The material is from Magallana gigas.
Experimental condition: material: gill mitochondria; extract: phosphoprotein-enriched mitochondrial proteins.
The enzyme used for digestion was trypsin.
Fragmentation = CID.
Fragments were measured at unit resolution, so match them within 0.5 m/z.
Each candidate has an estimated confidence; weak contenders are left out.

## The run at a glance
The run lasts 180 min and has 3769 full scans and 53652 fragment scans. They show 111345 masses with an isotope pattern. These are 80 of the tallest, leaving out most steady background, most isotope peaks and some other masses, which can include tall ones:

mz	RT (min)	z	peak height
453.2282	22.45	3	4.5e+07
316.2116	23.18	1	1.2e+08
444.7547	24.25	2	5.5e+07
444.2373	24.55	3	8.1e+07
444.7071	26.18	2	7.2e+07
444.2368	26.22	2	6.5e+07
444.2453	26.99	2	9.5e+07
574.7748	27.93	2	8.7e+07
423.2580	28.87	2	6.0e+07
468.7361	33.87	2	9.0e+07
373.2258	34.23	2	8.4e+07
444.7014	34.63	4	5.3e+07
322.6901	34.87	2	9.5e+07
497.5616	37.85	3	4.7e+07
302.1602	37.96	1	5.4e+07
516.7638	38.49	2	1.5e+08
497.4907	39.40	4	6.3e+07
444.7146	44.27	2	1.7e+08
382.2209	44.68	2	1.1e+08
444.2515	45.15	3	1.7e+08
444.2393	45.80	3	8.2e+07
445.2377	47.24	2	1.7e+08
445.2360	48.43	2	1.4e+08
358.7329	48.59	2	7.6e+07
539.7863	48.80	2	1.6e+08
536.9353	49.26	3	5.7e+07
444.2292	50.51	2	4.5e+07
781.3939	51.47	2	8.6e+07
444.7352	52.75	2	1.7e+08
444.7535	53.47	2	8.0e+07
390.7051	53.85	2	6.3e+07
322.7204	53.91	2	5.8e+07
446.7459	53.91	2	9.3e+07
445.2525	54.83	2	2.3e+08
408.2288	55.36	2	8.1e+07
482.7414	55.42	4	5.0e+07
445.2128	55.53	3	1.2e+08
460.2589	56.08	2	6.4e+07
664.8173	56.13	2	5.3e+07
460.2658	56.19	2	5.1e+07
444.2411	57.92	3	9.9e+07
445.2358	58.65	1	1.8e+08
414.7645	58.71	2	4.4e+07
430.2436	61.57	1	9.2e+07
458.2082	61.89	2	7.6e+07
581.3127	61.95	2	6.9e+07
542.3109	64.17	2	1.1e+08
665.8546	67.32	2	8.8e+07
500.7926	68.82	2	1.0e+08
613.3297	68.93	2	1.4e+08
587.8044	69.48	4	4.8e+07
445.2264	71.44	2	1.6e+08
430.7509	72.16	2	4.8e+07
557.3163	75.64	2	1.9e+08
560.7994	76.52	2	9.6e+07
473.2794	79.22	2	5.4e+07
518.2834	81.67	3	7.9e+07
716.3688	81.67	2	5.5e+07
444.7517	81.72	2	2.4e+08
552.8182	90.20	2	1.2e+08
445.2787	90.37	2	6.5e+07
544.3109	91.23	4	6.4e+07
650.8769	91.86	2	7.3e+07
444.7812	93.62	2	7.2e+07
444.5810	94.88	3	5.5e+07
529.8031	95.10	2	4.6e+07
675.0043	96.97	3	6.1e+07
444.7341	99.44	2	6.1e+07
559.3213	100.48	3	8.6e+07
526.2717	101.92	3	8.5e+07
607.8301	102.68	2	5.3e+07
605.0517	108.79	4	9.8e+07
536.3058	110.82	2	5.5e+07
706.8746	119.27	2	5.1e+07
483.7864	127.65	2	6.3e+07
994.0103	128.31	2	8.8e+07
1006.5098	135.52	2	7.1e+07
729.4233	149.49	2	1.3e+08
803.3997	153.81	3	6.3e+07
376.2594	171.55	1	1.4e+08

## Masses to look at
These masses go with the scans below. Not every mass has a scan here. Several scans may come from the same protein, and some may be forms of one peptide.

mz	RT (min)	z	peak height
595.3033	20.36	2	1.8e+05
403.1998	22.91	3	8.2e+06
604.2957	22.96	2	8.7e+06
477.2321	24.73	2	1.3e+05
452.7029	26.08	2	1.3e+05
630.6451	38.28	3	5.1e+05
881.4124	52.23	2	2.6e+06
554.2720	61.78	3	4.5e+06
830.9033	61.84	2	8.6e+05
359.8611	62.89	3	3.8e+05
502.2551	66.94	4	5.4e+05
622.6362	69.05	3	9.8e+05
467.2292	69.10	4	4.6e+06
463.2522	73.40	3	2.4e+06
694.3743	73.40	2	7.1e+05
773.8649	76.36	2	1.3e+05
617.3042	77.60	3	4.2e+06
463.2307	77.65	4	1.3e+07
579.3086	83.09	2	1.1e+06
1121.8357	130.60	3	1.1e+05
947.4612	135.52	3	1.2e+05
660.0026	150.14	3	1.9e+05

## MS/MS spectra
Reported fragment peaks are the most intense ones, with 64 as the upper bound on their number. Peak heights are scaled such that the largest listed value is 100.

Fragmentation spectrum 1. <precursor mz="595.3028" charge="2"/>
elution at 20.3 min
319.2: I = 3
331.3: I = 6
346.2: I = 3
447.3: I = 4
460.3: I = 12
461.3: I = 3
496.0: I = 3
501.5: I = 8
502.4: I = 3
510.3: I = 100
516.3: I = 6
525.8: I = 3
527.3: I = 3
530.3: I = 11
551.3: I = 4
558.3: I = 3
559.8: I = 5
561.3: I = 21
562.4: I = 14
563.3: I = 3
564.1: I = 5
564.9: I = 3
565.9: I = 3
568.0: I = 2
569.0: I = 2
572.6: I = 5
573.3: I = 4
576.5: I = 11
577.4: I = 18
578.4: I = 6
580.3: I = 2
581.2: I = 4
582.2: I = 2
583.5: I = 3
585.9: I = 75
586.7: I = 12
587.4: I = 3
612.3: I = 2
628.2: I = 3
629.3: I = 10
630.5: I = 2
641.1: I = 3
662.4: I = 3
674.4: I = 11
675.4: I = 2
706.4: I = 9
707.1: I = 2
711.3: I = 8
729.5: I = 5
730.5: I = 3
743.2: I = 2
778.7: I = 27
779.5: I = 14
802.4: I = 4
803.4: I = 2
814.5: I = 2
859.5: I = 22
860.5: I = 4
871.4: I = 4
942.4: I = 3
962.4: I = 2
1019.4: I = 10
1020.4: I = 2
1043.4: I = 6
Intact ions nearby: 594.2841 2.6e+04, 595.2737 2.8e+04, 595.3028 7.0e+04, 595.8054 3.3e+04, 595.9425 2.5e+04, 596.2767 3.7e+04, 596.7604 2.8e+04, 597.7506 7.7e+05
Candidates, best first:
#1 AVC[+57.0215]GQINQATK 99%
Protein: Large ribosomal subunit protein mL40 (A0A8W8LBW4, Magallana gigas)
Labelled peaks:
319.2: I = 3 = y3
331.3: I = 6 = b3
346.2: I = 3 = ?
447.3: I = 4 = y4
460.3: I = 12 = ?
461.3: I = 3 = ?
496.0: I = 3 = ?
501.5: I = 8 = ?
502.4: I = 3 = ?
510.3: I = 100 = y9^2+
516.3: I = 6 = b5
525.8: I = 3 = ?
527.3: I = 3 = ?
530.3: I = 11 = ?
551.3: I = 4 = ?
558.3: I = 3 = ?
559.8: I = 5 = ?
561.3: I = 21 = y5
562.4: I = 14 = ?
563.3: I = 3 = ?
564.1: I = 5 = ?
564.9: I = 3 = ?
565.9: I = 3 = ?
568.0: I = 2 = ?
569.0: I = 2 = ?
572.6: I = 5 = ?
573.3: I = 4 = ?
576.5: I = 11 = ?
577.4: I = 18 = ?
578.4: I = 6 = ?
580.3: I = 2 = ?
581.2: I = 4 = ?
582.2: I = 2 = ?
583.5: I = 3 = ?
585.9: I = 75 = parent-H2O^2+
586.7: I = 12 = ?
587.4: I = 3 = ?
612.3: I = 2 = b6-NH3
628.2: I = 3 = ?
629.3: I = 10 = b6
630.5: I = 2 = b6 isotope
641.1: I = 3 = ?
662.4: I = 3 = ?
674.4: I = 11 = y6
675.4: I = 2 = y6 isotope
706.4: I = 9 = ?
707.1: I = 2 = ?
711.3: I = 8 = ?
729.5: I = 5 = ?
730.5: I = 3 = ?
743.2: I = 2 = ?
778.7: I = 27 = ?
779.5: I = 14 = ?
802.4: I = 4 = y7
803.4: I = 2 = y7 isotope
814.5: I = 2 = ?
859.5: I = 22 = y8
860.5: I = 4 = y8 isotope
871.4: I = 4 = b8
942.4: I = 3 = b9
962.4: I = 2 = ?
1019.4: I = 10 = y9
1020.4: I = 2 = y9 isotope
1043.4: I = 6 = b10

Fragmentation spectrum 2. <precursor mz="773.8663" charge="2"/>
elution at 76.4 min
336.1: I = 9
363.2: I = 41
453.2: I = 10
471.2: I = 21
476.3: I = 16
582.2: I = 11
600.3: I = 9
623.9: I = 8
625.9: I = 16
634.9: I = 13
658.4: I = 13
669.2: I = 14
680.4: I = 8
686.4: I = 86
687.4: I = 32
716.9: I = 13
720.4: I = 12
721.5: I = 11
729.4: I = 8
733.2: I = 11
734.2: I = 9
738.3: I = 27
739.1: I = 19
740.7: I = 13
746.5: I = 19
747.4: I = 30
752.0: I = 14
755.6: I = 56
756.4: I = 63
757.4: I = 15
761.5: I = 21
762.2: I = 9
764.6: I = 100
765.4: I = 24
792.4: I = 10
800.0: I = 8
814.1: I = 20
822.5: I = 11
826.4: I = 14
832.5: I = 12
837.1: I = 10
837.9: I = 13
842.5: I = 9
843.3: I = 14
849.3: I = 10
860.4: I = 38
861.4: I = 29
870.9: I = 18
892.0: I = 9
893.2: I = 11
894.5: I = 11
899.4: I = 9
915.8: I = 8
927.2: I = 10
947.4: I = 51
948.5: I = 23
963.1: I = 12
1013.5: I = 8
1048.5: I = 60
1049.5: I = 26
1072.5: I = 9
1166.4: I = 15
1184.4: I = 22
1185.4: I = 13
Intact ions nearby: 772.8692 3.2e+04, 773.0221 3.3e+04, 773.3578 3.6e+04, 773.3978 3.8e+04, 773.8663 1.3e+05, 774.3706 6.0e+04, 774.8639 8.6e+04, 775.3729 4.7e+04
Candidates, best first:
#1 YDGYTSC[+71.0371]PLITSR 90%
Protein: Sulfide:quinone oxidoreductase, mitochondrial (A0A8W8NM90, Magallana gigas)
Labelled peaks:
336.1: I = 9 = b3
363.2: I = 41 = y3
453.2: I = 10 = ?
471.2: I = 21 = a4
476.3: I = 16 = y4
582.2: I = 11 = b5-H2O
600.3: I = 9 = b5
623.9: I = 8 = ?
625.9: I = 16 = ?
634.9: I = 13 = y11^2+
658.4: I = 13 = ?
669.2: I = 14 = ?
680.4: I = 8 = ?
686.4: I = 86 = y6
687.4: I = 32 = y6 isotope
716.9: I = 13 = ?
720.4: I = 12 = ?
721.5: I = 11 = ?
729.4: I = 8 = ?
733.2: I = 11 = ?
734.2: I = 9 = ?
738.3: I = 27 = ?
739.1: I = 19 = ?
740.7: I = 13 = ?
746.5: I = 19 = ?
747.4: I = 30 = ?
752.0: I = 14 = ?
755.6: I = 56 = ?
756.4: I = 63 = ?
757.4: I = 15 = ?
761.5: I = 21 = ?
762.2: I = 9 = ?
764.6: I = 100 = parent-H2O^2+
765.4: I = 24 = ?
792.4: I = 10 = ?
800.0: I = 8 = ?
814.1: I = 20 = ?
822.5: I = 11 = ?
826.4: I = 14 = ?
832.5: I = 12 = ?
837.1: I = 10 = ?
837.9: I = 13 = ?
842.5: I = 9 = ?
843.3: I = 14 = b7-H2O or y7-NH3
849.3: I = 10 = ?
860.4: I = 38 = y7
861.4: I = 29 = ?
870.9: I = 18 = ?
892.0: I = 9 = ?
893.2: I = 11 = ?
894.5: I = 11 = ?
899.4: I = 9 = ?
915.8: I = 8 = ?
927.2: I = 10 = ?
947.4: I = 51 = y8
948.5: I = 23 = y8 isotope
963.1: I = 12 = ?
1013.5: I = 8 = ?
1048.5: I = 60 = y9
1049.5: I = 26 = y9 isotope
1072.5: I = 9 = ?
1166.4: I = 15 = b10-H2O
1184.4: I = 22 = b10
1185.4: I = 13 = b10 isotope

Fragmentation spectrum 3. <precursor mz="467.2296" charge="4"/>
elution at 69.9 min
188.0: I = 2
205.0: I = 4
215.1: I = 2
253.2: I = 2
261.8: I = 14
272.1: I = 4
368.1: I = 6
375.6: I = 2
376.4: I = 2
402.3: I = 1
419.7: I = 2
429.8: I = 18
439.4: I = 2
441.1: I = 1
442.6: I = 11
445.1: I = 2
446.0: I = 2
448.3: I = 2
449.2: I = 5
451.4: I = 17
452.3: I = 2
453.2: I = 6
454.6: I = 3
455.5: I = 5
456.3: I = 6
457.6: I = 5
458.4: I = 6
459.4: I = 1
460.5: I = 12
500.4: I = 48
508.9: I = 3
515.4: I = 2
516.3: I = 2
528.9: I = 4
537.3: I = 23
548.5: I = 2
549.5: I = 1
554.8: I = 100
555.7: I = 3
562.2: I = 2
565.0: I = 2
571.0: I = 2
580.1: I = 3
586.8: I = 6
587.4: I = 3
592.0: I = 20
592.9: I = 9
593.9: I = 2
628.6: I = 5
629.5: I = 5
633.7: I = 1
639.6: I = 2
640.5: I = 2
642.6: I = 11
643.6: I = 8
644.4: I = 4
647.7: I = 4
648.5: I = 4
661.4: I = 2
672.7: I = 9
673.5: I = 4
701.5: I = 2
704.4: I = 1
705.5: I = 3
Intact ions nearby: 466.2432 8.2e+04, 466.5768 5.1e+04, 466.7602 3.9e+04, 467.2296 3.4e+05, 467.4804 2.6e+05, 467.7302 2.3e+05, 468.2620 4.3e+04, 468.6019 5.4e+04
Candidates, best first:
#1 GM[+15.9949]YPDPARPDIDLRPH 99%
Protein: NADH dehydrogenase [ubiquinone] 1 alpha subcomplex subunit 4 (A0A8W8ND54, Magallana gigas)
Labelled peaks:
188.0: I = 2 = ?
205.0: I = 4 = b2
215.1: I = 2 = ?
253.2: I = 2 = ?
261.8: I = 14 = y4^2+
272.1: I = 4 = ?
368.1: I = 6 = b3
375.6: I = 2 = ?
376.4: I = 2 = ?
402.3: I = 1 = ?
419.7: I = 2 = ?
429.8: I = 18 = y11^3+
439.4: I = 2 = ?
441.1: I = 1 = ?
442.6: I = 11 = ?
445.1: I = 2 = ?
446.0: I = 2 = ?
448.3: I = 2 = ?
449.2: I = 5 = ?
451.4: I = 17 = ?
452.3: I = 2 = ?
453.2: I = 6 = ?
454.6: I = 3 = ?
455.5: I = 5 = ?
456.3: I = 6 = ?
457.6: I = 5 = ?
458.4: I = 6 = ?
459.4: I = 1 = ?
460.5: I = 12 = ?
500.4: I = 48 = y13^3+
508.9: I = 3 = ?
515.4: I = 2 = ?
516.3: I = 2 = ?
528.9: I = 4 = ?
537.3: I = 23 = ?
548.5: I = 2 = ?
549.5: I = 1 = ?
554.8: I = 100 = y14^3+
555.7: I = 3 = ?
562.2: I = 2 = ?
565.0: I = 2 = ?
571.0: I = 2 = ?
580.1: I = 3 = b5
586.8: I = 6 = ?
587.4: I = 3 = ?
592.0: I = 20 = ?
592.9: I = 9 = ?
593.9: I = 2 = ?
628.6: I = 5 = ?
629.5: I = 5 = ?
633.7: I = 1 = ?
639.6: I = 2 = ?
640.5: I = 2 = ?
642.6: I = 11 = ?
643.6: I = 8 = ?
644.4: I = 4 = ?
647.7: I = 4 = ?
648.5: I = 4 = ?
661.4: I = 2 = ?
672.7: I = 9 = b12^2+
673.5: I = 4 = ?
701.5: I = 2 = ?
704.4: I = 1 = ?
705.5: I = 3 = ?

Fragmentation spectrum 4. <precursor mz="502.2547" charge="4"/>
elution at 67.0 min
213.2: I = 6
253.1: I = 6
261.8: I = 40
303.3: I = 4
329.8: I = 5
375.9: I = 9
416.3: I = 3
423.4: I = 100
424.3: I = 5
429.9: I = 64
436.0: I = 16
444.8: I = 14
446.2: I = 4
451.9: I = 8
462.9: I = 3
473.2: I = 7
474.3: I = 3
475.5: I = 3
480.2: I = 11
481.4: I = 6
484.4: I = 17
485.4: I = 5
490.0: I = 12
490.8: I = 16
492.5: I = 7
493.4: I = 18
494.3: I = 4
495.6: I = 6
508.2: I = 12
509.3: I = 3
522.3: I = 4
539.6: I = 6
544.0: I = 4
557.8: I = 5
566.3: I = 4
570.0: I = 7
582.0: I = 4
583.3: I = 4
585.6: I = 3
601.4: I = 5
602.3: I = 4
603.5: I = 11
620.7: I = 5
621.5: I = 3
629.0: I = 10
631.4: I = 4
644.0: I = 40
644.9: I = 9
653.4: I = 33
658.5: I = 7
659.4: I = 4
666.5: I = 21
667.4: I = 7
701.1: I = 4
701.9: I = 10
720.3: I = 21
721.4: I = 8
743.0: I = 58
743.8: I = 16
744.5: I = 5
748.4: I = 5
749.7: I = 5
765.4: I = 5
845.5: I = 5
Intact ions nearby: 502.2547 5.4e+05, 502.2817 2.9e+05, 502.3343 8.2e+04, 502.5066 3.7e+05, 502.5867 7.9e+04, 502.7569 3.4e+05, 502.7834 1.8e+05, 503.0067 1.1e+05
Compared with scan 3, this peptide measures about 140.10 Da heavier. The peaks in common include that scan's y4^2+ and y11^3+. Shifted by that mass, divided by the ion's charge: scan 3's b3 to 508.2 (b4 here), b5 to 720.3 (b6 here), b12^2+ to 743.0 (b13^2+ here).
Candidates, best first:
#1 RGMYPDPARPDIDLRPH 99%
Protein: NADH dehydrogenase [ubiquinone] 1 alpha subcomplex subunit 4 (A0A8W8ND54, Magallana gigas)
Labelled peaks:
213.2: I = 6 = ?
253.1: I = 6 = y2
261.8: I = 40 = y4^2+
303.3: I = 4 = ?
329.8: I = 5 = ?
375.9: I = 9 = y6^2+
416.3: I = 3 = ?
423.4: I = 100 = ?
424.3: I = 5 = ?
429.9: I = 64 = y11^3+
436.0: I = 16 = ?
444.8: I = 14 = b8^2+
446.2: I = 4 = ?
451.9: I = 8 = ?
462.9: I = 3 = ?
473.2: I = 7 = ?
474.3: I = 3 = ?
475.5: I = 3 = ?
480.2: I = 11 = a4
481.4: I = 6 = ?
484.4: I = 17 = ?
485.4: I = 5 = ?
490.0: I = 12 = ?
490.8: I = 16 = ?
492.5: I = 7 = ?
493.4: I = 18 = ?
494.3: I = 4 = ?
495.6: I = 6 = ?
508.2: I = 12 = b4
509.3: I = 3 = b4 isotope
522.3: I = 4 = y4
539.6: I = 6 = ?
544.0: I = 4 = ?
557.8: I = 5 = ?
566.3: I = 4 = ?
570.0: I = 7 = ?
582.0: I = 4 = ?
583.3: I = 4 = ?
585.6: I = 3 = ?
601.4: I = 5 = ?
602.3: I = 4 = ?
603.5: I = 11 = ?
620.7: I = 5 = ?
621.5: I = 3 = ?
629.0: I = 10 = b11^2+
631.4: I = 4 = ?
644.0: I = 40 = y11^2+
644.9: I = 9 = ?
653.4: I = 33 = ?
658.5: I = 7 = ?
659.4: I = 4 = ?
666.5: I = 21 = ?
667.4: I = 7 = ?
701.1: I = 4 = ?
701.9: I = 10 = ?
720.3: I = 21 = b6
721.4: I = 8 = b6 isotope
743.0: I = 58 = b13^2+
743.8: I = 16 = ?
744.5: I = 5 = ?
748.4: I = 5 = ?
749.7: I = 5 = ?
765.4: I = 5 = ?
845.5: I = 5 = ?

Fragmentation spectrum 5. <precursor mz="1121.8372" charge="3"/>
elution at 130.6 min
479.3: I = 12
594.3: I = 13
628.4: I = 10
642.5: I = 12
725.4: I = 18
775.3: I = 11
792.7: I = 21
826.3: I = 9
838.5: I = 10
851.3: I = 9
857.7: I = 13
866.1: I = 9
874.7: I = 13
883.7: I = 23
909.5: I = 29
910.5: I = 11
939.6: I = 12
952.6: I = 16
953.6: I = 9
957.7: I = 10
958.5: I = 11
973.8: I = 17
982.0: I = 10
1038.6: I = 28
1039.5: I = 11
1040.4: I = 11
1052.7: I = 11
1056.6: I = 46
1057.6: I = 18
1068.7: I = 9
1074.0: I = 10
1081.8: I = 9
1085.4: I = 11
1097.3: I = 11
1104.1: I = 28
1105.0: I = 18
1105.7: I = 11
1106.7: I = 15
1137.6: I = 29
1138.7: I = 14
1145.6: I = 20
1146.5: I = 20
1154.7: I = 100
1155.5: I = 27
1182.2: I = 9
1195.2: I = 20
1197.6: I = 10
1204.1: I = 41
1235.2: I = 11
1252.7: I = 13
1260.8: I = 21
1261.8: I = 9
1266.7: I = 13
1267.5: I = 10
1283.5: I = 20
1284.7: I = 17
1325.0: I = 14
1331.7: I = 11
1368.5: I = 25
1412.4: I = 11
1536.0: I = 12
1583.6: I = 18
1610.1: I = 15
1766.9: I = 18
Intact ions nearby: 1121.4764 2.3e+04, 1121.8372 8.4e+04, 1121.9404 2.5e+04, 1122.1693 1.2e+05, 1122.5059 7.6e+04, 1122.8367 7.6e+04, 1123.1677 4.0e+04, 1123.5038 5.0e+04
Candidates, best first:
#1 LVSLSESQLVDC[+57.0215]SQSFGNEGC[+57.0215]NGGLMDNAFK 99%
Protein: Cathepsin L (A0A8W8J5G8, Magallana gigas)
Labelled peaks:
479.3: I = 12 = y4
594.3: I = 13 = y5
628.4: I = 10 = ?
642.5: I = 12 = y12^2+
725.4: I = 18 = y6
775.3: I = 11 = ?
792.7: I = 21 = ?
826.3: I = 9 = ?
838.5: I = 10 = y7
851.3: I = 9 = ?
857.7: I = 13 = ?
866.1: I = 9 = y16^2+
874.7: I = 13 = ?
883.7: I = 23 = ?
909.5: I = 29 = y17^2+
910.5: I = 11 = ?
939.6: I = 12 = b9-H2O
952.6: I = 16 = ?
953.6: I = 9 = ?
957.7: I = 10 = ?
958.5: I = 11 = ?
973.8: I = 17 = y18^2+
982.0: I = 10 = ?
1038.6: I = 28 = b10-H2O
1039.5: I = 11 = b10-H2O isotope
1040.4: I = 11 = ?
1052.7: I = 11 = ?
1056.6: I = 46 = b10
1057.6: I = 18 = b10 isotope
1068.7: I = 9 = ?
1074.0: I = 10 = ?
1081.8: I = 9 = ?
1085.4: I = 11 = ?
1097.3: I = 11 = y20^2+
1104.1: I = 28 = ?
1105.0: I = 18 = ?
1105.7: I = 11 = ?
1106.7: I = 15 = ?
1137.6: I = 29 = ?
1138.7: I = 14 = ?
1145.6: I = 20 = y21-H2O^2+
1146.5: I = 20 = ?
1154.7: I = 100 = y21^2+
1155.5: I = 27 = ?
1182.2: I = 9 = ?
1195.2: I = 20 = ?
1197.6: I = 10 = b22-H2O^2+
1204.1: I = 41 = y22^2+
1235.2: I = 11 = b23^2+
1252.7: I = 13 = ?
1260.8: I = 21 = y23^2+
1261.8: I = 9 = ?
1266.7: I = 13 = ?
1267.5: I = 10 = ?
1283.5: I = 20 = y12
1284.7: I = 17 = y12 isotope
1325.0: I = 14 = ?
1331.7: I = 11 = b12
1368.5: I = 25 = y25^2+
1412.4: I = 11 = ?
1536.0: I = 12 = b29^2+
1583.6: I = 18 = y15
1610.1: I = 15 = ?
1766.9: I = 18 = ?

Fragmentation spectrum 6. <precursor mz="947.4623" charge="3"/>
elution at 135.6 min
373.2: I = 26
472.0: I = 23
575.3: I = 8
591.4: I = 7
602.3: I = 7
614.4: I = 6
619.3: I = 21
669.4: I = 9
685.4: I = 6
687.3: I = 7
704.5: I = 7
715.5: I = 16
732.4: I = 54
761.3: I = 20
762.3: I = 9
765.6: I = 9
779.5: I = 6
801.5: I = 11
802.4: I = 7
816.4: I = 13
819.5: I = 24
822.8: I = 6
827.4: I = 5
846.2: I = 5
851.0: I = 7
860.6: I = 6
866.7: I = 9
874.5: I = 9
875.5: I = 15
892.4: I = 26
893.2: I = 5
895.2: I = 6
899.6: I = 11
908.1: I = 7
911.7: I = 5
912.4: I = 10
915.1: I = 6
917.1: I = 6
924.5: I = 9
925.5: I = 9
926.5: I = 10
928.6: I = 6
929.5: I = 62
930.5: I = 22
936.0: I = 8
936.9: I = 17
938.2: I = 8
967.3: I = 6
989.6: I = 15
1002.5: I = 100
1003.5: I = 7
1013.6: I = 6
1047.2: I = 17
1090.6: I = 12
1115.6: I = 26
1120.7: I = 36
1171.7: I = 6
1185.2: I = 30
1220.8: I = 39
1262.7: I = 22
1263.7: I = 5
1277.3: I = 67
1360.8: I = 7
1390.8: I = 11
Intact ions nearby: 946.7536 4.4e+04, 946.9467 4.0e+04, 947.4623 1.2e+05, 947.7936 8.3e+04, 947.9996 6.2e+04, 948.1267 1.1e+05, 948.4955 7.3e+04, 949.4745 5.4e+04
Candidates, best first:
#1 C[+71.0371]ILAEFDYNGNPLETFPIDQGKER 40%
Protein: Sulfide:quinone oxidoreductase, mitochondrial (A0A8W8NM90, Magallana gigas), if the peptide is right
Labelled peaks:
373.2: I = 26 = a3
472.0: I = 23 = y8^2+ or b4
575.3: I = 8 = ?
591.4: I = 7 = ?
602.3: I = 7 = ?
614.4: I = 6 = ?
619.3: I = 21 = ?
669.4: I = 9 = ?
685.4: I = 6 = ?
687.3: I = 7 = ?
704.5: I = 7 = ?
715.5: I = 16 = ?
732.4: I = 54 = y6
761.3: I = 20 = b13^2+
762.3: I = 9 = ?
765.6: I = 9 = y13^2+
779.5: I = 6 = ?
801.5: I = 11 = ?
802.4: I = 7 = ?
816.4: I = 13 = ?
819.5: I = 24 = ?
822.8: I = 6 = ?
827.4: I = 5 = y7-H2O
846.2: I = 5 = ?
851.0: I = 7 = y15^2+
860.6: I = 6 = ?
866.7: I = 9 = ?
874.5: I = 9 = ?
875.5: I = 15 = ?
892.4: I = 26 = ?
893.2: I = 5 = ?
895.2: I = 6 = ?
899.6: I = 11 = ?
908.1: I = 7 = y16^2+
911.7: I = 5 = ?
912.4: I = 10 = ?
915.1: I = 6 = ?
917.1: I = 6 = ?
924.5: I = 9 = y8-H2O
925.5: I = 9 = y8-NH3
926.5: I = 10 = ?
928.6: I = 6 = ?
929.5: I = 62 = ?
930.5: I = 22 = ?
936.0: I = 8 = ?
936.9: I = 17 = ?
938.2: I = 8 = ?
967.3: I = 6 = ?
989.6: I = 15 = y17^2+ or b17-H2O^2+
1002.5: I = 100 = ?
1003.5: I = 7 = ?
1013.6: I = 6 = ?
1047.2: I = 17 = y18^2+
1090.6: I = 12 = ?
1115.6: I = 26 = ?
1120.7: I = 36 = y19^2+
1171.7: I = 6 = ?
1185.2: I = 30 = y20^2+
1220.8: I = 39 = y21^2+
1262.7: I = 22 = ?
1263.7: I = 5 = ?
1277.3: I = 67 = y22^2+
1360.8: I = 7 = ?
1390.8: I = 11 = ?

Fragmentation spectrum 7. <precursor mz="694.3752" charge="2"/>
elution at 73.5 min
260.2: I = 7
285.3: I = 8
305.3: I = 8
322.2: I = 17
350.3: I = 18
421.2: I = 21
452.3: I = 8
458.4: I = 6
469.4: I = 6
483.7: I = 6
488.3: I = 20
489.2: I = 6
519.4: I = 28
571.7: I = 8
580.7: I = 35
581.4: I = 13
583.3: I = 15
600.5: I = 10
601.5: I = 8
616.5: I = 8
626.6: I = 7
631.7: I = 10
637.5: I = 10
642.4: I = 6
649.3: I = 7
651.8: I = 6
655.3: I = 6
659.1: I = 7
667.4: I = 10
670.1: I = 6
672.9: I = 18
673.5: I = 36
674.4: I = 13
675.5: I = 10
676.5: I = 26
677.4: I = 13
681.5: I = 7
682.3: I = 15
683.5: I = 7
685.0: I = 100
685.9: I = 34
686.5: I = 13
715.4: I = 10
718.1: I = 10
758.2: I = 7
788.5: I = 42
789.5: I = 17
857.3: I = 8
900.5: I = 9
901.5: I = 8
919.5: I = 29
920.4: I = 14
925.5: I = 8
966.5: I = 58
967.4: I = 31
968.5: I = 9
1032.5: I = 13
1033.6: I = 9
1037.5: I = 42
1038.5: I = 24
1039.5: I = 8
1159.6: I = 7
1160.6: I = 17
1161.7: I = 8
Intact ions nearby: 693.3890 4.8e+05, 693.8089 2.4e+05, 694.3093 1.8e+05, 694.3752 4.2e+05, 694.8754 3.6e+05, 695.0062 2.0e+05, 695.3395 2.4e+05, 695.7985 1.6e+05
Candidates, best first:
#1 NLGALMN[+0.9840]GKPMLK 99%
Protein: Sulfide:quinone oxidoreductase, mitochondrial (A0A8W8NM90, Magallana gigas)
Labelled peaks:
260.2: I = 7 = y2
285.3: I = 8 = b3
305.3: I = 8 = ?
322.2: I = 17 = ?
350.3: I = 18 = ?
421.2: I = 21 = ?
452.3: I = 8 = b5-NH3
458.4: I = 6 = ?
469.4: I = 6 = b5
483.7: I = 6 = ?
488.3: I = 20 = y4
489.2: I = 6 = y4 isotope
519.4: I = 28 = ?
571.7: I = 8 = ?
580.7: I = 35 = y11^2+
581.4: I = 13 = ?
583.3: I = 15 = b6-NH3
600.5: I = 10 = ?
601.5: I = 8 = ?
616.5: I = 8 = y5
626.6: I = 7 = ?
631.7: I = 10 = ?
637.5: I = 10 = y12^2+
642.4: I = 6 = ?
649.3: I = 7 = ?
651.8: I = 6 = ?
655.3: I = 6 = ?
659.1: I = 7 = ?
667.4: I = 10 = ?
670.1: I = 6 = ?
672.9: I = 18 = ?
673.5: I = 36 = y6
674.4: I = 13 = y6 isotope
675.5: I = 10 = ?
676.5: I = 26 = ?
677.4: I = 13 = ?
681.5: I = 7 = ?
682.3: I = 15 = ?
683.5: I = 7 = ?
685.0: I = 100 = parent-H2O^2+
685.9: I = 34 = ?
686.5: I = 13 = ?
715.4: I = 10 = b7
718.1: I = 10 = ?
758.2: I = 7 = ?
788.5: I = 42 = y7
789.5: I = 17 = y7 isotope
857.3: I = 8 = ?
900.5: I = 9 = b9
901.5: I = 8 = ?
919.5: I = 29 = y8
920.4: I = 14 = y8 isotope
925.5: I = 8 = ?
966.5: I = 58 = ?
967.4: I = 31 = ?
968.5: I = 9 = ?
1032.5: I = 13 = y9
1033.6: I = 9 = y9 isotope
1037.5: I = 42 = ?
1038.5: I = 24 = ?
1039.5: I = 8 = ?
1159.6: I = 7 = ?
1160.6: I = 17 = y11
1161.7: I = 8 = y11 isotope

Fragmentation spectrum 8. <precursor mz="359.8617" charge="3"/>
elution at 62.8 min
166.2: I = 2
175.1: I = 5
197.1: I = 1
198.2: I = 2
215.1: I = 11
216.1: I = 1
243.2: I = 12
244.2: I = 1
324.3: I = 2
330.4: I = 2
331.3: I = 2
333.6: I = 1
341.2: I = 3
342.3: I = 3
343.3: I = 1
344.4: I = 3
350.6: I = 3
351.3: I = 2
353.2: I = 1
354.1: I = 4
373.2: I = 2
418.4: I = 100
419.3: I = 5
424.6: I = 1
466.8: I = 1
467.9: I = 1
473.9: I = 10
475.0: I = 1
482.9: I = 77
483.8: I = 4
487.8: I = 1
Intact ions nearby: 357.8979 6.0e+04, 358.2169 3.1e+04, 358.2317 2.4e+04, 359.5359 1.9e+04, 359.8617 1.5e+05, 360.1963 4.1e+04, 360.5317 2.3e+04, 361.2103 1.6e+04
Candidates, best first: unknown

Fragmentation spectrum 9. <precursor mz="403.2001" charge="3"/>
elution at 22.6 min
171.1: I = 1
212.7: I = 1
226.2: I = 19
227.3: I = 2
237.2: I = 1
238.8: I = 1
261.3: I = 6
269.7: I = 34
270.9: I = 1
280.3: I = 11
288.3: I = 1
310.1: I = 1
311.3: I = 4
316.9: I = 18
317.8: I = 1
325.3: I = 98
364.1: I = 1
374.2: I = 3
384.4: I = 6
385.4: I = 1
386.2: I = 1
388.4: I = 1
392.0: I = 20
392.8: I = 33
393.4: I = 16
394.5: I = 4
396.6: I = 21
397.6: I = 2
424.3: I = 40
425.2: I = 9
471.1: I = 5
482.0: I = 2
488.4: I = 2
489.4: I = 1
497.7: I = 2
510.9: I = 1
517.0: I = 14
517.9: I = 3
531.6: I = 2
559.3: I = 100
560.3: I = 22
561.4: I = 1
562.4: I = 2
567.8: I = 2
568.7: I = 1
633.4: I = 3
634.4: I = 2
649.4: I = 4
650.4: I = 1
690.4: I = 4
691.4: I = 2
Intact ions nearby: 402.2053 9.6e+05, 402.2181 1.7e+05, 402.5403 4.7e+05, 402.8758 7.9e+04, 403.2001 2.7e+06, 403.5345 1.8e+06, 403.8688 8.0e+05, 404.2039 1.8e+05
Candidates, best first:
#1 HTANPQPWEK 98%
Protein: NADH dehydrogenase [ubiquinone] 1 alpha subcomplex subunit 4 (A0A8W8ND54, Magallana gigas)
Labelled peaks:
171.1: I = 1 = ?
212.7: I = 1 = ?
226.2: I = 19 = ?
227.3: I = 2 = ?
237.2: I = 1 = ?
238.8: I = 1 = ?
261.3: I = 6 = b5^2+
269.7: I = 34 = ?
270.9: I = 1 = ?
280.3: I = 11 = y4^2+
288.3: I = 1 = ?
310.1: I = 1 = ?
311.3: I = 4 = ?
316.9: I = 18 = ?
317.8: I = 1 = ?
325.3: I = 98 = b6^2+
364.1: I = 1 = ?
374.2: I = 3 = ?
384.4: I = 6 = ?
385.4: I = 1 = ?
386.2: I = 1 = ?
388.4: I = 1 = ?
392.0: I = 20 = ?
392.8: I = 33 = y6^2+
393.4: I = 16 = ?
394.5: I = 4 = ?
396.6: I = 21 = ?
397.6: I = 2 = ?
424.3: I = 40 = b4
425.2: I = 9 = b4 isotope
471.1: I = 5 = ?
482.0: I = 2 = ?
488.4: I = 2 = ?
489.4: I = 1 = ?
497.7: I = 2 = ?
510.9: I = 1 = ?
517.0: I = 14 = ?
517.9: I = 3 = ?
531.6: I = 2 = ?
559.3: I = 100 = y4
560.3: I = 22 = y4 isotope
561.4: I = 1 = ?
562.4: I = 2 = ?
567.8: I = 2 = ?
568.7: I = 1 = ?
633.4: I = 3 = ?
634.4: I = 2 = ?
649.4: I = 4 = b6
650.4: I = 1 = b6 isotope
690.4: I = 4 = ?
691.4: I = 2 = ?

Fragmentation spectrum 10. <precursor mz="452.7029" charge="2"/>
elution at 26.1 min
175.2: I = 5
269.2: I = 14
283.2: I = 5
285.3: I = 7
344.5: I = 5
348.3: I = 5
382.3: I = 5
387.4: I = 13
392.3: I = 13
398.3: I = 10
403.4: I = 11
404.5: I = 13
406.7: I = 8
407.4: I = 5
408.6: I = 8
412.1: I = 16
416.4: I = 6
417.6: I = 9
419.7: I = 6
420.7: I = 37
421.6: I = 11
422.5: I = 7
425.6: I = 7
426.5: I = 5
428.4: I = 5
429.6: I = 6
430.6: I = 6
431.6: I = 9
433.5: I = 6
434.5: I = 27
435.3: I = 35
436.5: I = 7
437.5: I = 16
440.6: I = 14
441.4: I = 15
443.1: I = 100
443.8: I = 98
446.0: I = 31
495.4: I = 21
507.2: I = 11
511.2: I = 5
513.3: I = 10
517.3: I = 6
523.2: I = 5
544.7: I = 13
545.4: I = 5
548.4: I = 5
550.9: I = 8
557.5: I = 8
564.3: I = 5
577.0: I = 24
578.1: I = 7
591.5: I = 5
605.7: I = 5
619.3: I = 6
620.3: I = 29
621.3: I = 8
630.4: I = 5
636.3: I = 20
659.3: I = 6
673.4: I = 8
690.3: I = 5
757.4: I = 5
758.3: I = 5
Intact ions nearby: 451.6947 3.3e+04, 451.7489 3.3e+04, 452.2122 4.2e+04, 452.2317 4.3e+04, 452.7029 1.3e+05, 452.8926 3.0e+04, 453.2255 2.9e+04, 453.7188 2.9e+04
Candidates, best first:
#1 M[+15.9949]HLDMNK 60%
#2 MHLDM[+15.9949]NK 35%
Protein: NADH dehydrogenase [ubiquinone] 1 alpha subcomplex subunit 4 (A0A8W8ND54, Magallana gigas)
Labelled peaks under the best match:
175.2: I = 5 = ?
269.2: I = 14 = ?
283.2: I = 5 = ?
285.3: I = 7 = b2
344.5: I = 5 = ?
348.3: I = 5 = ?
382.3: I = 5 = ?
387.4: I = 13 = ?
392.3: I = 13 = y3
398.3: I = 10 = b3
403.4: I = 11 = ?
404.5: I = 13 = ?
406.7: I = 8 = ?
407.4: I = 5 = ?
408.6: I = 8 = ?
412.1: I = 16 = ?
416.4: I = 6 = ?
417.6: I = 9 = ?
419.7: I = 6 = ?
420.7: I = 37 = ?
421.6: I = 11 = ?
422.5: I = 7 = ?
425.6: I = 7 = ?
426.5: I = 5 = ?
428.4: I = 5 = ?
429.6: I = 6 = ?
430.6: I = 6 = ?
431.6: I = 9 = ?
433.5: I = 6 = ?
434.5: I = 27 = ?
435.3: I = 35 = ?
436.5: I = 7 = ?
437.5: I = 16 = ?
440.6: I = 14 = ?
441.4: I = 15 = ?
443.1: I = 100 = ?
443.8: I = 98 = parent-H2O^2+
446.0: I = 31 = ?
495.4: I = 21 = ?
507.2: I = 11 = y4
511.2: I = 5 = ?
513.3: I = 10 = b4
517.3: I = 6 = ?
523.2: I = 5 = ?
544.7: I = 13 = ?
545.4: I = 5 = ?
548.4: I = 5 = ?
550.9: I = 8 = ?
557.5: I = 8 = ?
564.3: I = 5 = ?
577.0: I = 24 = ?
578.1: I = 7 = ?
591.5: I = 5 = ?
605.7: I = 5 = ?
619.3: I = 6 = ?
620.3: I = 29 = y5
621.3: I = 8 = y5 isotope
630.4: I = 5 = ?
636.3: I = 20 = ?
659.3: I = 6 = ?
673.4: I = 8 = ?
690.3: I = 5 = ?
757.4: I = 5 = y6
758.3: I = 5 = b6

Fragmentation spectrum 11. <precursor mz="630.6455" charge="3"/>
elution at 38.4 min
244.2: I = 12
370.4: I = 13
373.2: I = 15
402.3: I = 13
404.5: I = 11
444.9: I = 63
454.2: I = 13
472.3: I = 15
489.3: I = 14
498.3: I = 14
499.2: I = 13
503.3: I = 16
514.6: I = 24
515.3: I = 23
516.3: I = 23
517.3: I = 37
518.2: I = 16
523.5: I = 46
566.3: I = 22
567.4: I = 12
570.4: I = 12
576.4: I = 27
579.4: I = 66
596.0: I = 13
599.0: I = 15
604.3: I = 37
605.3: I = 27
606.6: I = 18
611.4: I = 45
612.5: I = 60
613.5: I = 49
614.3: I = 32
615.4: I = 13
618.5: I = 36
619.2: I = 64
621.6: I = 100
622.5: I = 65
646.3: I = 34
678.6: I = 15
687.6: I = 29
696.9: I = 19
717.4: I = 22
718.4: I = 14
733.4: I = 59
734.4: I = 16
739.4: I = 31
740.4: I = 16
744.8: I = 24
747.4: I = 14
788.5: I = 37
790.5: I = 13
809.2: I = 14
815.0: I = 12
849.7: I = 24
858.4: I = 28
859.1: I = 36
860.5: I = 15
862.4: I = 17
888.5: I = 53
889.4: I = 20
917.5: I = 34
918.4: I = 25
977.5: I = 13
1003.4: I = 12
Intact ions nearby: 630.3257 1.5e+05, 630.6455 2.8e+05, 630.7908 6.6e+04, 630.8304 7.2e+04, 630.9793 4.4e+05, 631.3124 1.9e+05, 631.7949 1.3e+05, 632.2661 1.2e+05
Candidates, best first:
#1 KQQLLQSSDESEDQVR 99%
Protein: Peroxisomal membrane protein 11C (A0A8W8NMW8, Magallana gigas)
Labelled peaks:
244.2: I = 12 = ?
370.4: I = 13 = b6^2+
373.2: I = 15 = ?
402.3: I = 13 = y3
404.5: I = 11 = ?
444.9: I = 63 = ?
454.2: I = 13 = ?
472.3: I = 15 = ?
489.3: I = 14 = y8^2+
498.3: I = 14 = b4
499.2: I = 13 = ?
503.3: I = 16 = ?
514.6: I = 24 = ?
515.3: I = 23 = ?
516.3: I = 23 = ?
517.3: I = 37 = y4
518.2: I = 16 = y4 isotope
523.5: I = 46 = ?
566.3: I = 22 = ?
567.4: I = 12 = ?
570.4: I = 12 = b10-H2O^2+
576.4: I = 27 = y10^2+
579.4: I = 66 = b10^2+
596.0: I = 13 = ?
599.0: I = 15 = ?
604.3: I = 37 = ?
605.3: I = 27 = ?
606.6: I = 18 = ?
611.4: I = 45 = b5
612.5: I = 60 = ?
613.5: I = 49 = ?
614.3: I = 32 = ?
615.4: I = 13 = ?
618.5: I = 36 = ?
619.2: I = 64 = ?
621.6: I = 100 = ?
622.5: I = 65 = ?
646.3: I = 34 = y5
678.6: I = 15 = ?
687.6: I = 29 = b12^2+
696.9: I = 19 = y12^2+
717.4: I = 22 = ?
718.4: I = 14 = ?
733.4: I = 59 = y6
734.4: I = 16 = y6 isotope
739.4: I = 31 = b6
740.4: I = 16 = b6 isotope
744.8: I = 24 = ?
747.4: I = 14 = ?
788.5: I = 37 = ?
790.5: I = 13 = ?
809.2: I = 14 = ?
815.0: I = 12 = ?
849.7: I = 24 = ?
858.4: I = 28 = b15^2+
859.1: I = 36 = ?
860.5: I = 15 = ?
862.4: I = 17 = y7
888.5: I = 53 = ?
889.4: I = 20 = ?
917.5: I = 34 = ?
918.4: I = 25 = ?
977.5: I = 13 = y8
1003.4: I = 12 = ?

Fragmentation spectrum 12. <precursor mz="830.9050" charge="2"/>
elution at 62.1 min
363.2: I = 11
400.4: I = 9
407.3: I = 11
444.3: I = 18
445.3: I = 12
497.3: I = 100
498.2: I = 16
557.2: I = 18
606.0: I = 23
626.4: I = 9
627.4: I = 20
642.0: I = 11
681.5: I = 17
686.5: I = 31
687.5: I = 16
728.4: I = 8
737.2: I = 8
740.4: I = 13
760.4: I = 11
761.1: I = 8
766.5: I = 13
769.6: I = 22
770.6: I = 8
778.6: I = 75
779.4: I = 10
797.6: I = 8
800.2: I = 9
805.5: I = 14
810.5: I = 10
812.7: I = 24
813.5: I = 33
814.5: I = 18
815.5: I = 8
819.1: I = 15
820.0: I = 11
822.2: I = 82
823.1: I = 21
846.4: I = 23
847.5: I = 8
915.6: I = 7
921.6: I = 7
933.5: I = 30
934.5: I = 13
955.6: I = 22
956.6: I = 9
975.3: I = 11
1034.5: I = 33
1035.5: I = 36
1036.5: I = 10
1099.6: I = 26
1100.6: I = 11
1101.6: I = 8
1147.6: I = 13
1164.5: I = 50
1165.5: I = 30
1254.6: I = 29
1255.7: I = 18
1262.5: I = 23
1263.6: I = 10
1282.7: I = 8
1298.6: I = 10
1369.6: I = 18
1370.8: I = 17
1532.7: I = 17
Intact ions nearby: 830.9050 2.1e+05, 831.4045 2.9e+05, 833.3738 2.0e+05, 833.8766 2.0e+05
Against scan 2, the neutral mass is about 114.08 Da heavier. Recurring here: that scan's y3 and y6. Moved by the same mass: that scan's b10 to 1298.6 (b11 here).
Candidates, best first:
#1 KYDGYTSC[+57.0215]PLITSR 99%
Protein: Sulfide:quinone oxidoreductase, mitochondrial (A0A8W8NM90, Magallana gigas)
Labelled peaks:
363.2: I = 11 = y3
400.4: I = 9 = ?
407.3: I = 11 = ?
444.3: I = 18 = ?
445.3: I = 12 = ?
497.3: I = 100 = ?
498.2: I = 16 = ?
557.2: I = 18 = ?
606.0: I = 23 = ?
626.4: I = 9 = ?
627.4: I = 20 = b5
642.0: I = 11 = ?
681.5: I = 17 = ?
686.5: I = 31 = y6
687.5: I = 16 = y6 isotope
728.4: I = 8 = b6
737.2: I = 8 = ?
740.4: I = 13 = ?
760.4: I = 11 = ?
761.1: I = 8 = ?
766.5: I = 13 = ?
769.6: I = 22 = ?
770.6: I = 8 = ?
778.6: I = 75 = ?
779.4: I = 10 = ?
797.6: I = 8 = ?
800.2: I = 9 = ?
805.5: I = 14 = ?
810.5: I = 10 = ?
812.7: I = 24 = ?
813.5: I = 33 = ?
814.5: I = 18 = ?
815.5: I = 8 = ?
819.1: I = 15 = ?
820.0: I = 11 = ?
822.2: I = 82 = parent-H2O^2+
823.1: I = 21 = ?
846.4: I = 23 = y7
847.5: I = 8 = y7 isotope
915.6: I = 7 = y8-H2O
921.6: I = 7 = ?
933.5: I = 30 = y8
934.5: I = 13 = y8 isotope
955.6: I = 22 = ?
956.6: I = 9 = ?
975.3: I = 11 = b8
1034.5: I = 33 = y9
1035.5: I = 36 = ?
1036.5: I = 10 = ?
1099.6: I = 26 = ?
1100.6: I = 11 = ?
1101.6: I = 8 = ?
1147.6: I = 13 = ?
1164.5: I = 50 = ?
1165.5: I = 30 = ?
1254.6: I = 29 = y11
1255.7: I = 18 = y11 isotope
1262.5: I = 23 = ?
1263.6: I = 10 = ?
1282.7: I = 8 = ?
1298.6: I = 10 = b11
1369.6: I = 18 = y12
1370.8: I = 17 = y12 isotope
1532.7: I = 17 = y13

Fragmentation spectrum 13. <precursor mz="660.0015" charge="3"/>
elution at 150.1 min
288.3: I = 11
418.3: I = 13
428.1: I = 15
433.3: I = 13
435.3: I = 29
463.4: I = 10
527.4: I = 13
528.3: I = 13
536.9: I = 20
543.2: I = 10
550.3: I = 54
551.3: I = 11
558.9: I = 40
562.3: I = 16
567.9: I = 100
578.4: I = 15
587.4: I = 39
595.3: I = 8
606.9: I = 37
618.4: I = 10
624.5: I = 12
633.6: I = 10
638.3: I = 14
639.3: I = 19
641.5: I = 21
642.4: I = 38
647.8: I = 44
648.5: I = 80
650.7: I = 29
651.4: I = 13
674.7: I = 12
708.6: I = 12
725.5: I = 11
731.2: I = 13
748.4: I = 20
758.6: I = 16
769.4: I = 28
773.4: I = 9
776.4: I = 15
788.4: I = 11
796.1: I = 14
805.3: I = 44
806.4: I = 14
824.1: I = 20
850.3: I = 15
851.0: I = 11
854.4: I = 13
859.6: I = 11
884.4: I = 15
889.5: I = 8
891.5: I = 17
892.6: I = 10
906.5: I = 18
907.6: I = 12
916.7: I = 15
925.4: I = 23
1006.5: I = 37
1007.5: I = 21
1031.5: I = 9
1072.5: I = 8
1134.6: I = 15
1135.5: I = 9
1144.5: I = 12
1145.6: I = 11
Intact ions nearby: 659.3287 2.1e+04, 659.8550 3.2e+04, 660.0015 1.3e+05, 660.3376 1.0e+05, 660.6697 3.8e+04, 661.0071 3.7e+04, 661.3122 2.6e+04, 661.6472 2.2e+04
Candidates, best first:
#1 QQIELLEAFTGWETANK 99%
Protein: Phospholipid scramblase 2 (CGI_10008974, K1Q841, Magallana gigas)
Labelled peaks:
288.3: I = 11 = ?
418.3: I = 13 = ?
428.1: I = 15 = ?
433.3: I = 13 = y4
435.3: I = 29 = ?
463.4: I = 10 = b8^2+
527.4: I = 13 = y9^2+
528.3: I = 13 = ?
536.9: I = 20 = b9^2+
543.2: I = 10 = ?
550.3: I = 54 = ?
551.3: I = 11 = ?
558.9: I = 40 = ?
562.3: I = 16 = y5
567.9: I = 100 = ?
578.4: I = 15 = ?
587.4: I = 39 = b10^2+
595.3: I = 8 = b5-NH3
606.9: I = 37 = b11-H2O^2+
618.4: I = 10 = ?
624.5: I = 12 = ?
633.6: I = 10 = ?
638.3: I = 14 = ?
639.3: I = 19 = ?
641.5: I = 21 = ?
642.4: I = 38 = ?
647.8: I = 44 = ?
648.5: I = 80 = ?
650.7: I = 29 = ?
651.4: I = 13 = ?
674.7: I = 12 = ?
708.6: I = 12 = ?
725.5: I = 11 = b6
731.2: I = 13 = ?
748.4: I = 20 = y6
758.6: I = 16 = ?
769.4: I = 28 = ?
773.4: I = 9 = b13^2+
776.4: I = 15 = ?
788.4: I = 11 = ?
796.1: I = 14 = ?
805.3: I = 44 = y7
806.4: I = 14 = y7 isotope
824.1: I = 20 = b14^2+
850.3: I = 15 = ?
851.0: I = 11 = ?
854.4: I = 13 = b7
859.6: I = 11 = b15^2+
884.4: I = 15 = ?
889.5: I = 8 = y8-NH3
891.5: I = 17 = ?
892.6: I = 10 = ?
906.5: I = 18 = y8
907.6: I = 12 = y8 isotope
916.7: I = 15 = b16^2+ or y16-H2O^2+
925.4: I = 23 = b8 or y16^2+
1006.5: I = 37 = ?
1007.5: I = 21 = ?
1031.5: I = 9 = ?
1072.5: I = 8 = b9
1134.6: I = 15 = ?
1135.5: I = 9 = ?
1144.5: I = 12 = ?
1145.6: I = 11 = ?

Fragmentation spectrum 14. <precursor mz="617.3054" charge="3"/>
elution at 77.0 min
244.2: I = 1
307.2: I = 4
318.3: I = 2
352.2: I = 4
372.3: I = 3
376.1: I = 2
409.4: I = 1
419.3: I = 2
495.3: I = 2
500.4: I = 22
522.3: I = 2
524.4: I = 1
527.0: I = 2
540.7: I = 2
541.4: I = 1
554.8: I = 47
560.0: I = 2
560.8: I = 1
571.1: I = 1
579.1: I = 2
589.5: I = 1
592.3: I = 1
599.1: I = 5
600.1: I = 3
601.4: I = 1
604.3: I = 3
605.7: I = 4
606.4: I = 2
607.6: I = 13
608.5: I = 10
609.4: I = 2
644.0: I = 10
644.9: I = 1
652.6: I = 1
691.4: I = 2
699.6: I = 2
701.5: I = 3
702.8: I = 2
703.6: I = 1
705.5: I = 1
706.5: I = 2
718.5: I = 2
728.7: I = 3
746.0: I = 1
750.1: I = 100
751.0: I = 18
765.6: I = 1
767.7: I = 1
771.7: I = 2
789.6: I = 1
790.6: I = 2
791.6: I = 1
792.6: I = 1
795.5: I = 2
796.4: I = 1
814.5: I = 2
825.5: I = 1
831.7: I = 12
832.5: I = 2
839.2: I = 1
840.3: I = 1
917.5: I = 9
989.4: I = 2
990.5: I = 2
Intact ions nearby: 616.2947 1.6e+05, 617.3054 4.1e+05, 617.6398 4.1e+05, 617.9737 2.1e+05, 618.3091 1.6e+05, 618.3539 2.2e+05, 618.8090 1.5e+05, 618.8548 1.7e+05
Relative to scan 3, the neutral mass is about 15.99 Da lighter. The peaks in common include scan 3's y13^3+ and y14^3+. Moved by the same mass: that scan's b3 to 352.2.
Candidates, best first:
#1 GMYPDPARPDIDLRPH 98%
Protein: NADH dehydrogenase [ubiquinone] 1 alpha subcomplex subunit 4 (A0A8W8ND54, Magallana gigas)
Labelled peaks:
244.2: I = 1 = ?
307.2: I = 4 = ?
318.3: I = 2 = ?
352.2: I = 4 = b3
372.3: I = 3 = ?
376.1: I = 2 = ?
409.4: I = 1 = ?
419.3: I = 2 = ?
495.3: I = 2 = ?
500.4: I = 22 = y13^3+
522.3: I = 2 = ?
524.4: I = 1 = ?
527.0: I = 2 = ?
540.7: I = 2 = ?
541.4: I = 1 = ?
554.8: I = 47 = y14^3+
560.0: I = 2 = y9^2+
560.8: I = 1 = ?
571.1: I = 1 = ?
579.1: I = 2 = ?
589.5: I = 1 = ?
592.3: I = 1 = ?
599.1: I = 5 = ?
600.1: I = 3 = ?
601.4: I = 1 = ?
604.3: I = 3 = ?
605.7: I = 4 = ?
606.4: I = 2 = ?
607.6: I = 13 = b11^2+
608.5: I = 10 = ?
609.4: I = 2 = ?
644.0: I = 10 = y11^2+
644.9: I = 1 = ?
652.6: I = 1 = ?
691.4: I = 2 = ?
699.6: I = 2 = ?
701.5: I = 3 = y12^2+
702.8: I = 2 = ?
703.6: I = 1 = ?
705.5: I = 1 = ?
706.5: I = 2 = ?
718.5: I = 2 = ?
728.7: I = 3 = ?
746.0: I = 1 = ?
750.1: I = 100 = y13^2+
751.0: I = 18 = ?
765.6: I = 1 = ?
767.7: I = 1 = ?
771.7: I = 2 = ?
789.6: I = 1 = ?
790.6: I = 2 = ?
791.6: I = 1 = ?
792.6: I = 1 = ?
795.5: I = 2 = ?
796.4: I = 1 = ?
814.5: I = 2 = ?
825.5: I = 1 = ?
831.7: I = 12 = y14^2+
832.5: I = 2 = ?
839.2: I = 1 = ?
840.3: I = 1 = ?
917.5: I = 9 = ?
989.4: I = 2 = ?
990.5: I = 2 = ?

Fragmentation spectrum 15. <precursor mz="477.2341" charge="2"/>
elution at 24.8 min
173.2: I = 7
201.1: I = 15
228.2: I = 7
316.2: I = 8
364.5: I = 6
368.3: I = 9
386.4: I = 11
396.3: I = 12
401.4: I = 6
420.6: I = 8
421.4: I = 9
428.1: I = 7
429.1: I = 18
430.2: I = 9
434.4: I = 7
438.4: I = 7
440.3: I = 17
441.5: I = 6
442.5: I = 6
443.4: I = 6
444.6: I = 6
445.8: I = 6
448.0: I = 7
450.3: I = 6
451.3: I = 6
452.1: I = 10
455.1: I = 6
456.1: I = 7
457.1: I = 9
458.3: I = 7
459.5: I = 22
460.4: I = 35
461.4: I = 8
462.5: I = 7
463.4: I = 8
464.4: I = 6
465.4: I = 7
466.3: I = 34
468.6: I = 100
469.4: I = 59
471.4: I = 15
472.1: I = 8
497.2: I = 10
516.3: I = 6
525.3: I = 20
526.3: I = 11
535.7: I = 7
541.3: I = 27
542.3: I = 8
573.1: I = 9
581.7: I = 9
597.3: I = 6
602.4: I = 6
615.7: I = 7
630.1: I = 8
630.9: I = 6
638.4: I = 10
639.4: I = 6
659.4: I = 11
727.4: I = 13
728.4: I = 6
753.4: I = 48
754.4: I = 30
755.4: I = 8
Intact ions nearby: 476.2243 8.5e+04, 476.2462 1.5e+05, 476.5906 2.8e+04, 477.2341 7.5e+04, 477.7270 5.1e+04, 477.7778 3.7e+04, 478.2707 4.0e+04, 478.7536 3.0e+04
Candidates, best first:
#1 AEDISYQK 95%
Protein: Selenoprotein S (A0A8W8LE36, Magallana gigas)
Labelled peaks:
173.2: I = 7 = a2
201.1: I = 15 = b2
228.2: I = 7 = ?
316.2: I = 8 = b3
364.5: I = 6 = ?
368.3: I = 9 = ?
386.4: I = 11 = ?
396.3: I = 12 = ?
401.4: I = 6 = ?
420.6: I = 8 = ?
421.4: I = 9 = ?
428.1: I = 7 = ?
429.1: I = 18 = b4
430.2: I = 9 = ?
434.4: I = 7 = ?
438.4: I = 7 = ?
440.3: I = 17 = ?
441.5: I = 6 = ?
442.5: I = 6 = ?
443.4: I = 6 = ?
444.6: I = 6 = ?
445.8: I = 6 = ?
448.0: I = 7 = ?
450.3: I = 6 = ?
451.3: I = 6 = ?
452.1: I = 10 = ?
455.1: I = 6 = ?
456.1: I = 7 = ?
457.1: I = 9 = ?
458.3: I = 7 = ?
459.5: I = 22 = ?
460.4: I = 35 = ?
461.4: I = 8 = ?
462.5: I = 7 = ?
463.4: I = 8 = ?
464.4: I = 6 = ?
465.4: I = 7 = ?
466.3: I = 34 = ?
468.6: I = 100 = parent-H2O^2+
469.4: I = 59 = ?
471.4: I = 15 = ?
472.1: I = 8 = ?
497.2: I = 10 = ?
516.3: I = 6 = b5
525.3: I = 20 = y4
526.3: I = 11 = ?
535.7: I = 7 = ?
541.3: I = 27 = ?
542.3: I = 8 = ?
573.1: I = 9 = ?
581.7: I = 9 = ?
597.3: I = 6 = ?
602.4: I = 6 = ?
615.7: I = 7 = ?
630.1: I = 8 = ?
630.9: I = 6 = ?
638.4: I = 10 = y5
639.4: I = 6 = ?
659.4: I = 11 = ?
727.4: I = 13 = ?
728.4: I = 6 = ?
753.4: I = 48 = y6
754.4: I = 30 = y6 isotope
755.4: I = 8 = ?

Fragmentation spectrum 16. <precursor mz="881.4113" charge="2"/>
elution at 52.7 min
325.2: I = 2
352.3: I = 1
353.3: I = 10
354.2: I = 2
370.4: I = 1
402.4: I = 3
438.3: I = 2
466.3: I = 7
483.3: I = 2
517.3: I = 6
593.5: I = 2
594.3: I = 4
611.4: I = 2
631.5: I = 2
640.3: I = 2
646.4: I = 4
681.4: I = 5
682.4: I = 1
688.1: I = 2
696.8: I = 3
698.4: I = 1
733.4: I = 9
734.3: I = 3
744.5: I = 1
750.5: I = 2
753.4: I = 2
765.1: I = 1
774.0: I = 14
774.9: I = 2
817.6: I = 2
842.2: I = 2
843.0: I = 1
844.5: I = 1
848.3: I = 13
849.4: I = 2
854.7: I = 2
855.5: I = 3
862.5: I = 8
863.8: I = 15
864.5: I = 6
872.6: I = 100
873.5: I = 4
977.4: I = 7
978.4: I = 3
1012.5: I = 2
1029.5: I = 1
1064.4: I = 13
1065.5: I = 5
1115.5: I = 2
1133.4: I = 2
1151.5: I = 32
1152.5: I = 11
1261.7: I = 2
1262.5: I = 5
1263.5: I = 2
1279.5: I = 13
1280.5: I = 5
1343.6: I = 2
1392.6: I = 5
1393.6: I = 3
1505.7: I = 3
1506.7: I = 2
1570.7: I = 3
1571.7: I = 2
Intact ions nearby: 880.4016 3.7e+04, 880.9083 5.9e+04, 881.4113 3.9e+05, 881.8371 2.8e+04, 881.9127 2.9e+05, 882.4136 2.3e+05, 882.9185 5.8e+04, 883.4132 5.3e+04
Relative to scan 11, this peptide measures about 128.11 Da lighter. The peaks in common include scan 11's y3, y4, y5, y6, y7, y8 and y12^2+. Moved by the same mass: that scan's b5 to 483.3 (b4 here), b6 to 611.4 (b5 here).
Candidates, best first:
#1 QQLLQSSDESEDQVR 90%
Protein: Peroxisomal membrane protein 11C (A0A8W8NMW8, Magallana gigas)
Labelled peaks:
325.2: I = 2 = ?
352.3: I = 1 = ?
353.3: I = 10 = b3-NH3
354.2: I = 2 = b3-NH3 isotope
370.4: I = 1 = ?
402.4: I = 3 = y3
438.3: I = 2 = ?
466.3: I = 7 = b4-NH3
483.3: I = 2 = b4
517.3: I = 6 = y4
593.5: I = 2 = b5-H2O
594.3: I = 4 = b5-NH3
611.4: I = 2 = b5
631.5: I = 2 = ?
640.3: I = 2 = y11^2+
646.4: I = 4 = y5
681.4: I = 5 = b6-NH3
682.4: I = 1 = b6-NH3 isotope
688.1: I = 2 = ?
696.8: I = 3 = y12^2+
698.4: I = 1 = ?
733.4: I = 9 = y6
734.3: I = 3 = y6 isotope
744.5: I = 1 = ?
750.5: I = 2 = ?
753.4: I = 2 = ?
765.1: I = 1 = ?
774.0: I = 14 = ?
774.9: I = 2 = ?
817.6: I = 2 = ?
842.2: I = 2 = ?
843.0: I = 1 = ?
844.5: I = 1 = ?
848.3: I = 13 = ?
849.4: I = 2 = ?
854.7: I = 2 = ?
855.5: I = 3 = ?
862.5: I = 8 = y7
863.8: I = 15 = ?
864.5: I = 6 = ?
872.6: I = 100 = parent-H2O^2+
873.5: I = 4 = ?
977.4: I = 7 = y8
978.4: I = 3 = y8 isotope
1012.5: I = 2 = b9-NH3
1029.5: I = 1 = b9
1064.4: I = 13 = y9
1065.5: I = 5 = y9 isotope
1115.5: I = 2 = ?
1133.4: I = 2 = y10-H2O
1151.5: I = 32 = y10
1152.5: I = 11 = y10 isotope
1261.7: I = 2 = ?
1262.5: I = 5 = y11-NH3
1263.5: I = 2 = y11-NH3 isotope
1279.5: I = 13 = y11
1280.5: I = 5 = y11 isotope
1343.6: I = 2 = b12-NH3
1392.6: I = 5 = y12
1393.6: I = 3 = y12 isotope
1505.7: I = 3 = y13
1506.7: I = 2 = y13 isotope
1570.7: I = 3 = b14-NH3
1571.7: I = 2 = b14-NH3 isotope

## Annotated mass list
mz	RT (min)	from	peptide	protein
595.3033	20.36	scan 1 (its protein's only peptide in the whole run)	AVC[+57.0215]GQINQATK	Large ribosomal subunit protein mL40 (A0A8W8LBW4) (rests on one peptide)
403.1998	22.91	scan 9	HTANPQPWEK	NADH dehydrogenase [ubiquinone] 1 alpha subcomplex subunit 4 (A0A8W8ND54)
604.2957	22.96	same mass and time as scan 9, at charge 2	HTANPQPWEK	NADH dehydrogenase [ubiquinone] 1 alpha subcomplex subunit 4 (A0A8W8ND54)
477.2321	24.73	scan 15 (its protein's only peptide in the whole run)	AEDISYQK	Selenoprotein S (A0A8W8LE36) (rests on one peptide)
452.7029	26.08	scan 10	M[+15.9949]HLDMNK (site uncertain)	NADH dehydrogenase [ubiquinone] 1 alpha subcomplex subunit 4 (A0A8W8ND54)
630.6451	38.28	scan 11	KQQLLQSSDESEDQVR	Peroxisomal membrane protein 11C (A0A8W8NMW8)
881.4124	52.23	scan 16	QQLLQSSDESEDQVR	Peroxisomal membrane protein 11C (A0A8W8NMW8)
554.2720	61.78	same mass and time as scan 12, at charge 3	KYDGYTSC[+57.0215]PLITSR	Sulfide:quinone oxidoreductase, mitochondrial (A0A8W8NM90)
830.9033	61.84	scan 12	KYDGYTSC[+57.0215]PLITSR	Sulfide:quinone oxidoreductase, mitochondrial (A0A8W8NM90)
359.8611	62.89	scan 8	unknown	-
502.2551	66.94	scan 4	RGMYPDPARPDIDLRPH	NADH dehydrogenase [ubiquinone] 1 alpha subcomplex subunit 4 (A0A8W8ND54)
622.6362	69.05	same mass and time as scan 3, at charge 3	GM[+15.9949]YPDPARPDIDLRPH	NADH dehydrogenase [ubiquinone] 1 alpha subcomplex subunit 4 (A0A8W8ND54)
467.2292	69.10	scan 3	GM[+15.9949]YPDPARPDIDLRPH	NADH dehydrogenase [ubiquinone] 1 alpha subcomplex subunit 4 (A0A8W8ND54)
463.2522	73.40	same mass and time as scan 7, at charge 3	NLGALMN[+0.9840]GKPMLK	Sulfide:quinone oxidoreductase, mitochondrial (A0A8W8NM90)
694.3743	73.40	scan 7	NLGALMN[+0.9840]GKPMLK	Sulfide:quinone oxidoreductase, mitochondrial (A0A8W8NM90)
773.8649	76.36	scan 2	YDGYTSC[+71.0371]PLITSR	Sulfide:quinone oxidoreductase, mitochondrial (A0A8W8NM90)
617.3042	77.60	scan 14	GMYPDPARPDIDLRPH	NADH dehydrogenase [ubiquinone] 1 alpha subcomplex subunit 4 (A0A8W8ND54)
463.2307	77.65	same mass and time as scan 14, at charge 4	GMYPDPARPDIDLRPH	NADH dehydrogenase [ubiquinone] 1 alpha subcomplex subunit 4 (A0A8W8ND54)
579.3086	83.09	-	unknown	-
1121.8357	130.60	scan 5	LVSLSESQLVDC[+57.0215]SQSFGNEGC[+57.0215]NGGLMDNAFK	Cathepsin L (A0A8W8J5G8)
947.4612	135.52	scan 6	C[+71.0371]ILAEFDYNGNPLETFPIDQGKER (only a guess)	Sulfide:quinone oxidoreductase, mitochondrial (A0A8W8NM90), if the peptide is right
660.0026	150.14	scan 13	QQIELLEAFTGWETANK	Phospholipid scramblase 2 (K1Q841)

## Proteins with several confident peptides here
- Scans 2, 7 and 12: 3 peptides of Sulfide:quinone oxidoreductase, mitochondrial (A0A8W8NM90, Magallana gigas). These scans cover residues 352-378 of its 450 residues. Scan 6 may belong here too.
- Scans 3, 4, 9, 10 and 14: 4 peptides of NADH dehydrogenase [ubiquinone] 1 alpha subcomplex subunit 4 (A0A8W8ND54, Magallana gigas). These scans cover residues 1-7, 60-69 and 88-104 of its 104 residues.
- Scans 11 and 16: 2 peptides of Peroxisomal membrane protein 11C (A0A8W8NMW8, Magallana gigas). These scans cover residues 151-166 of its 237 residues.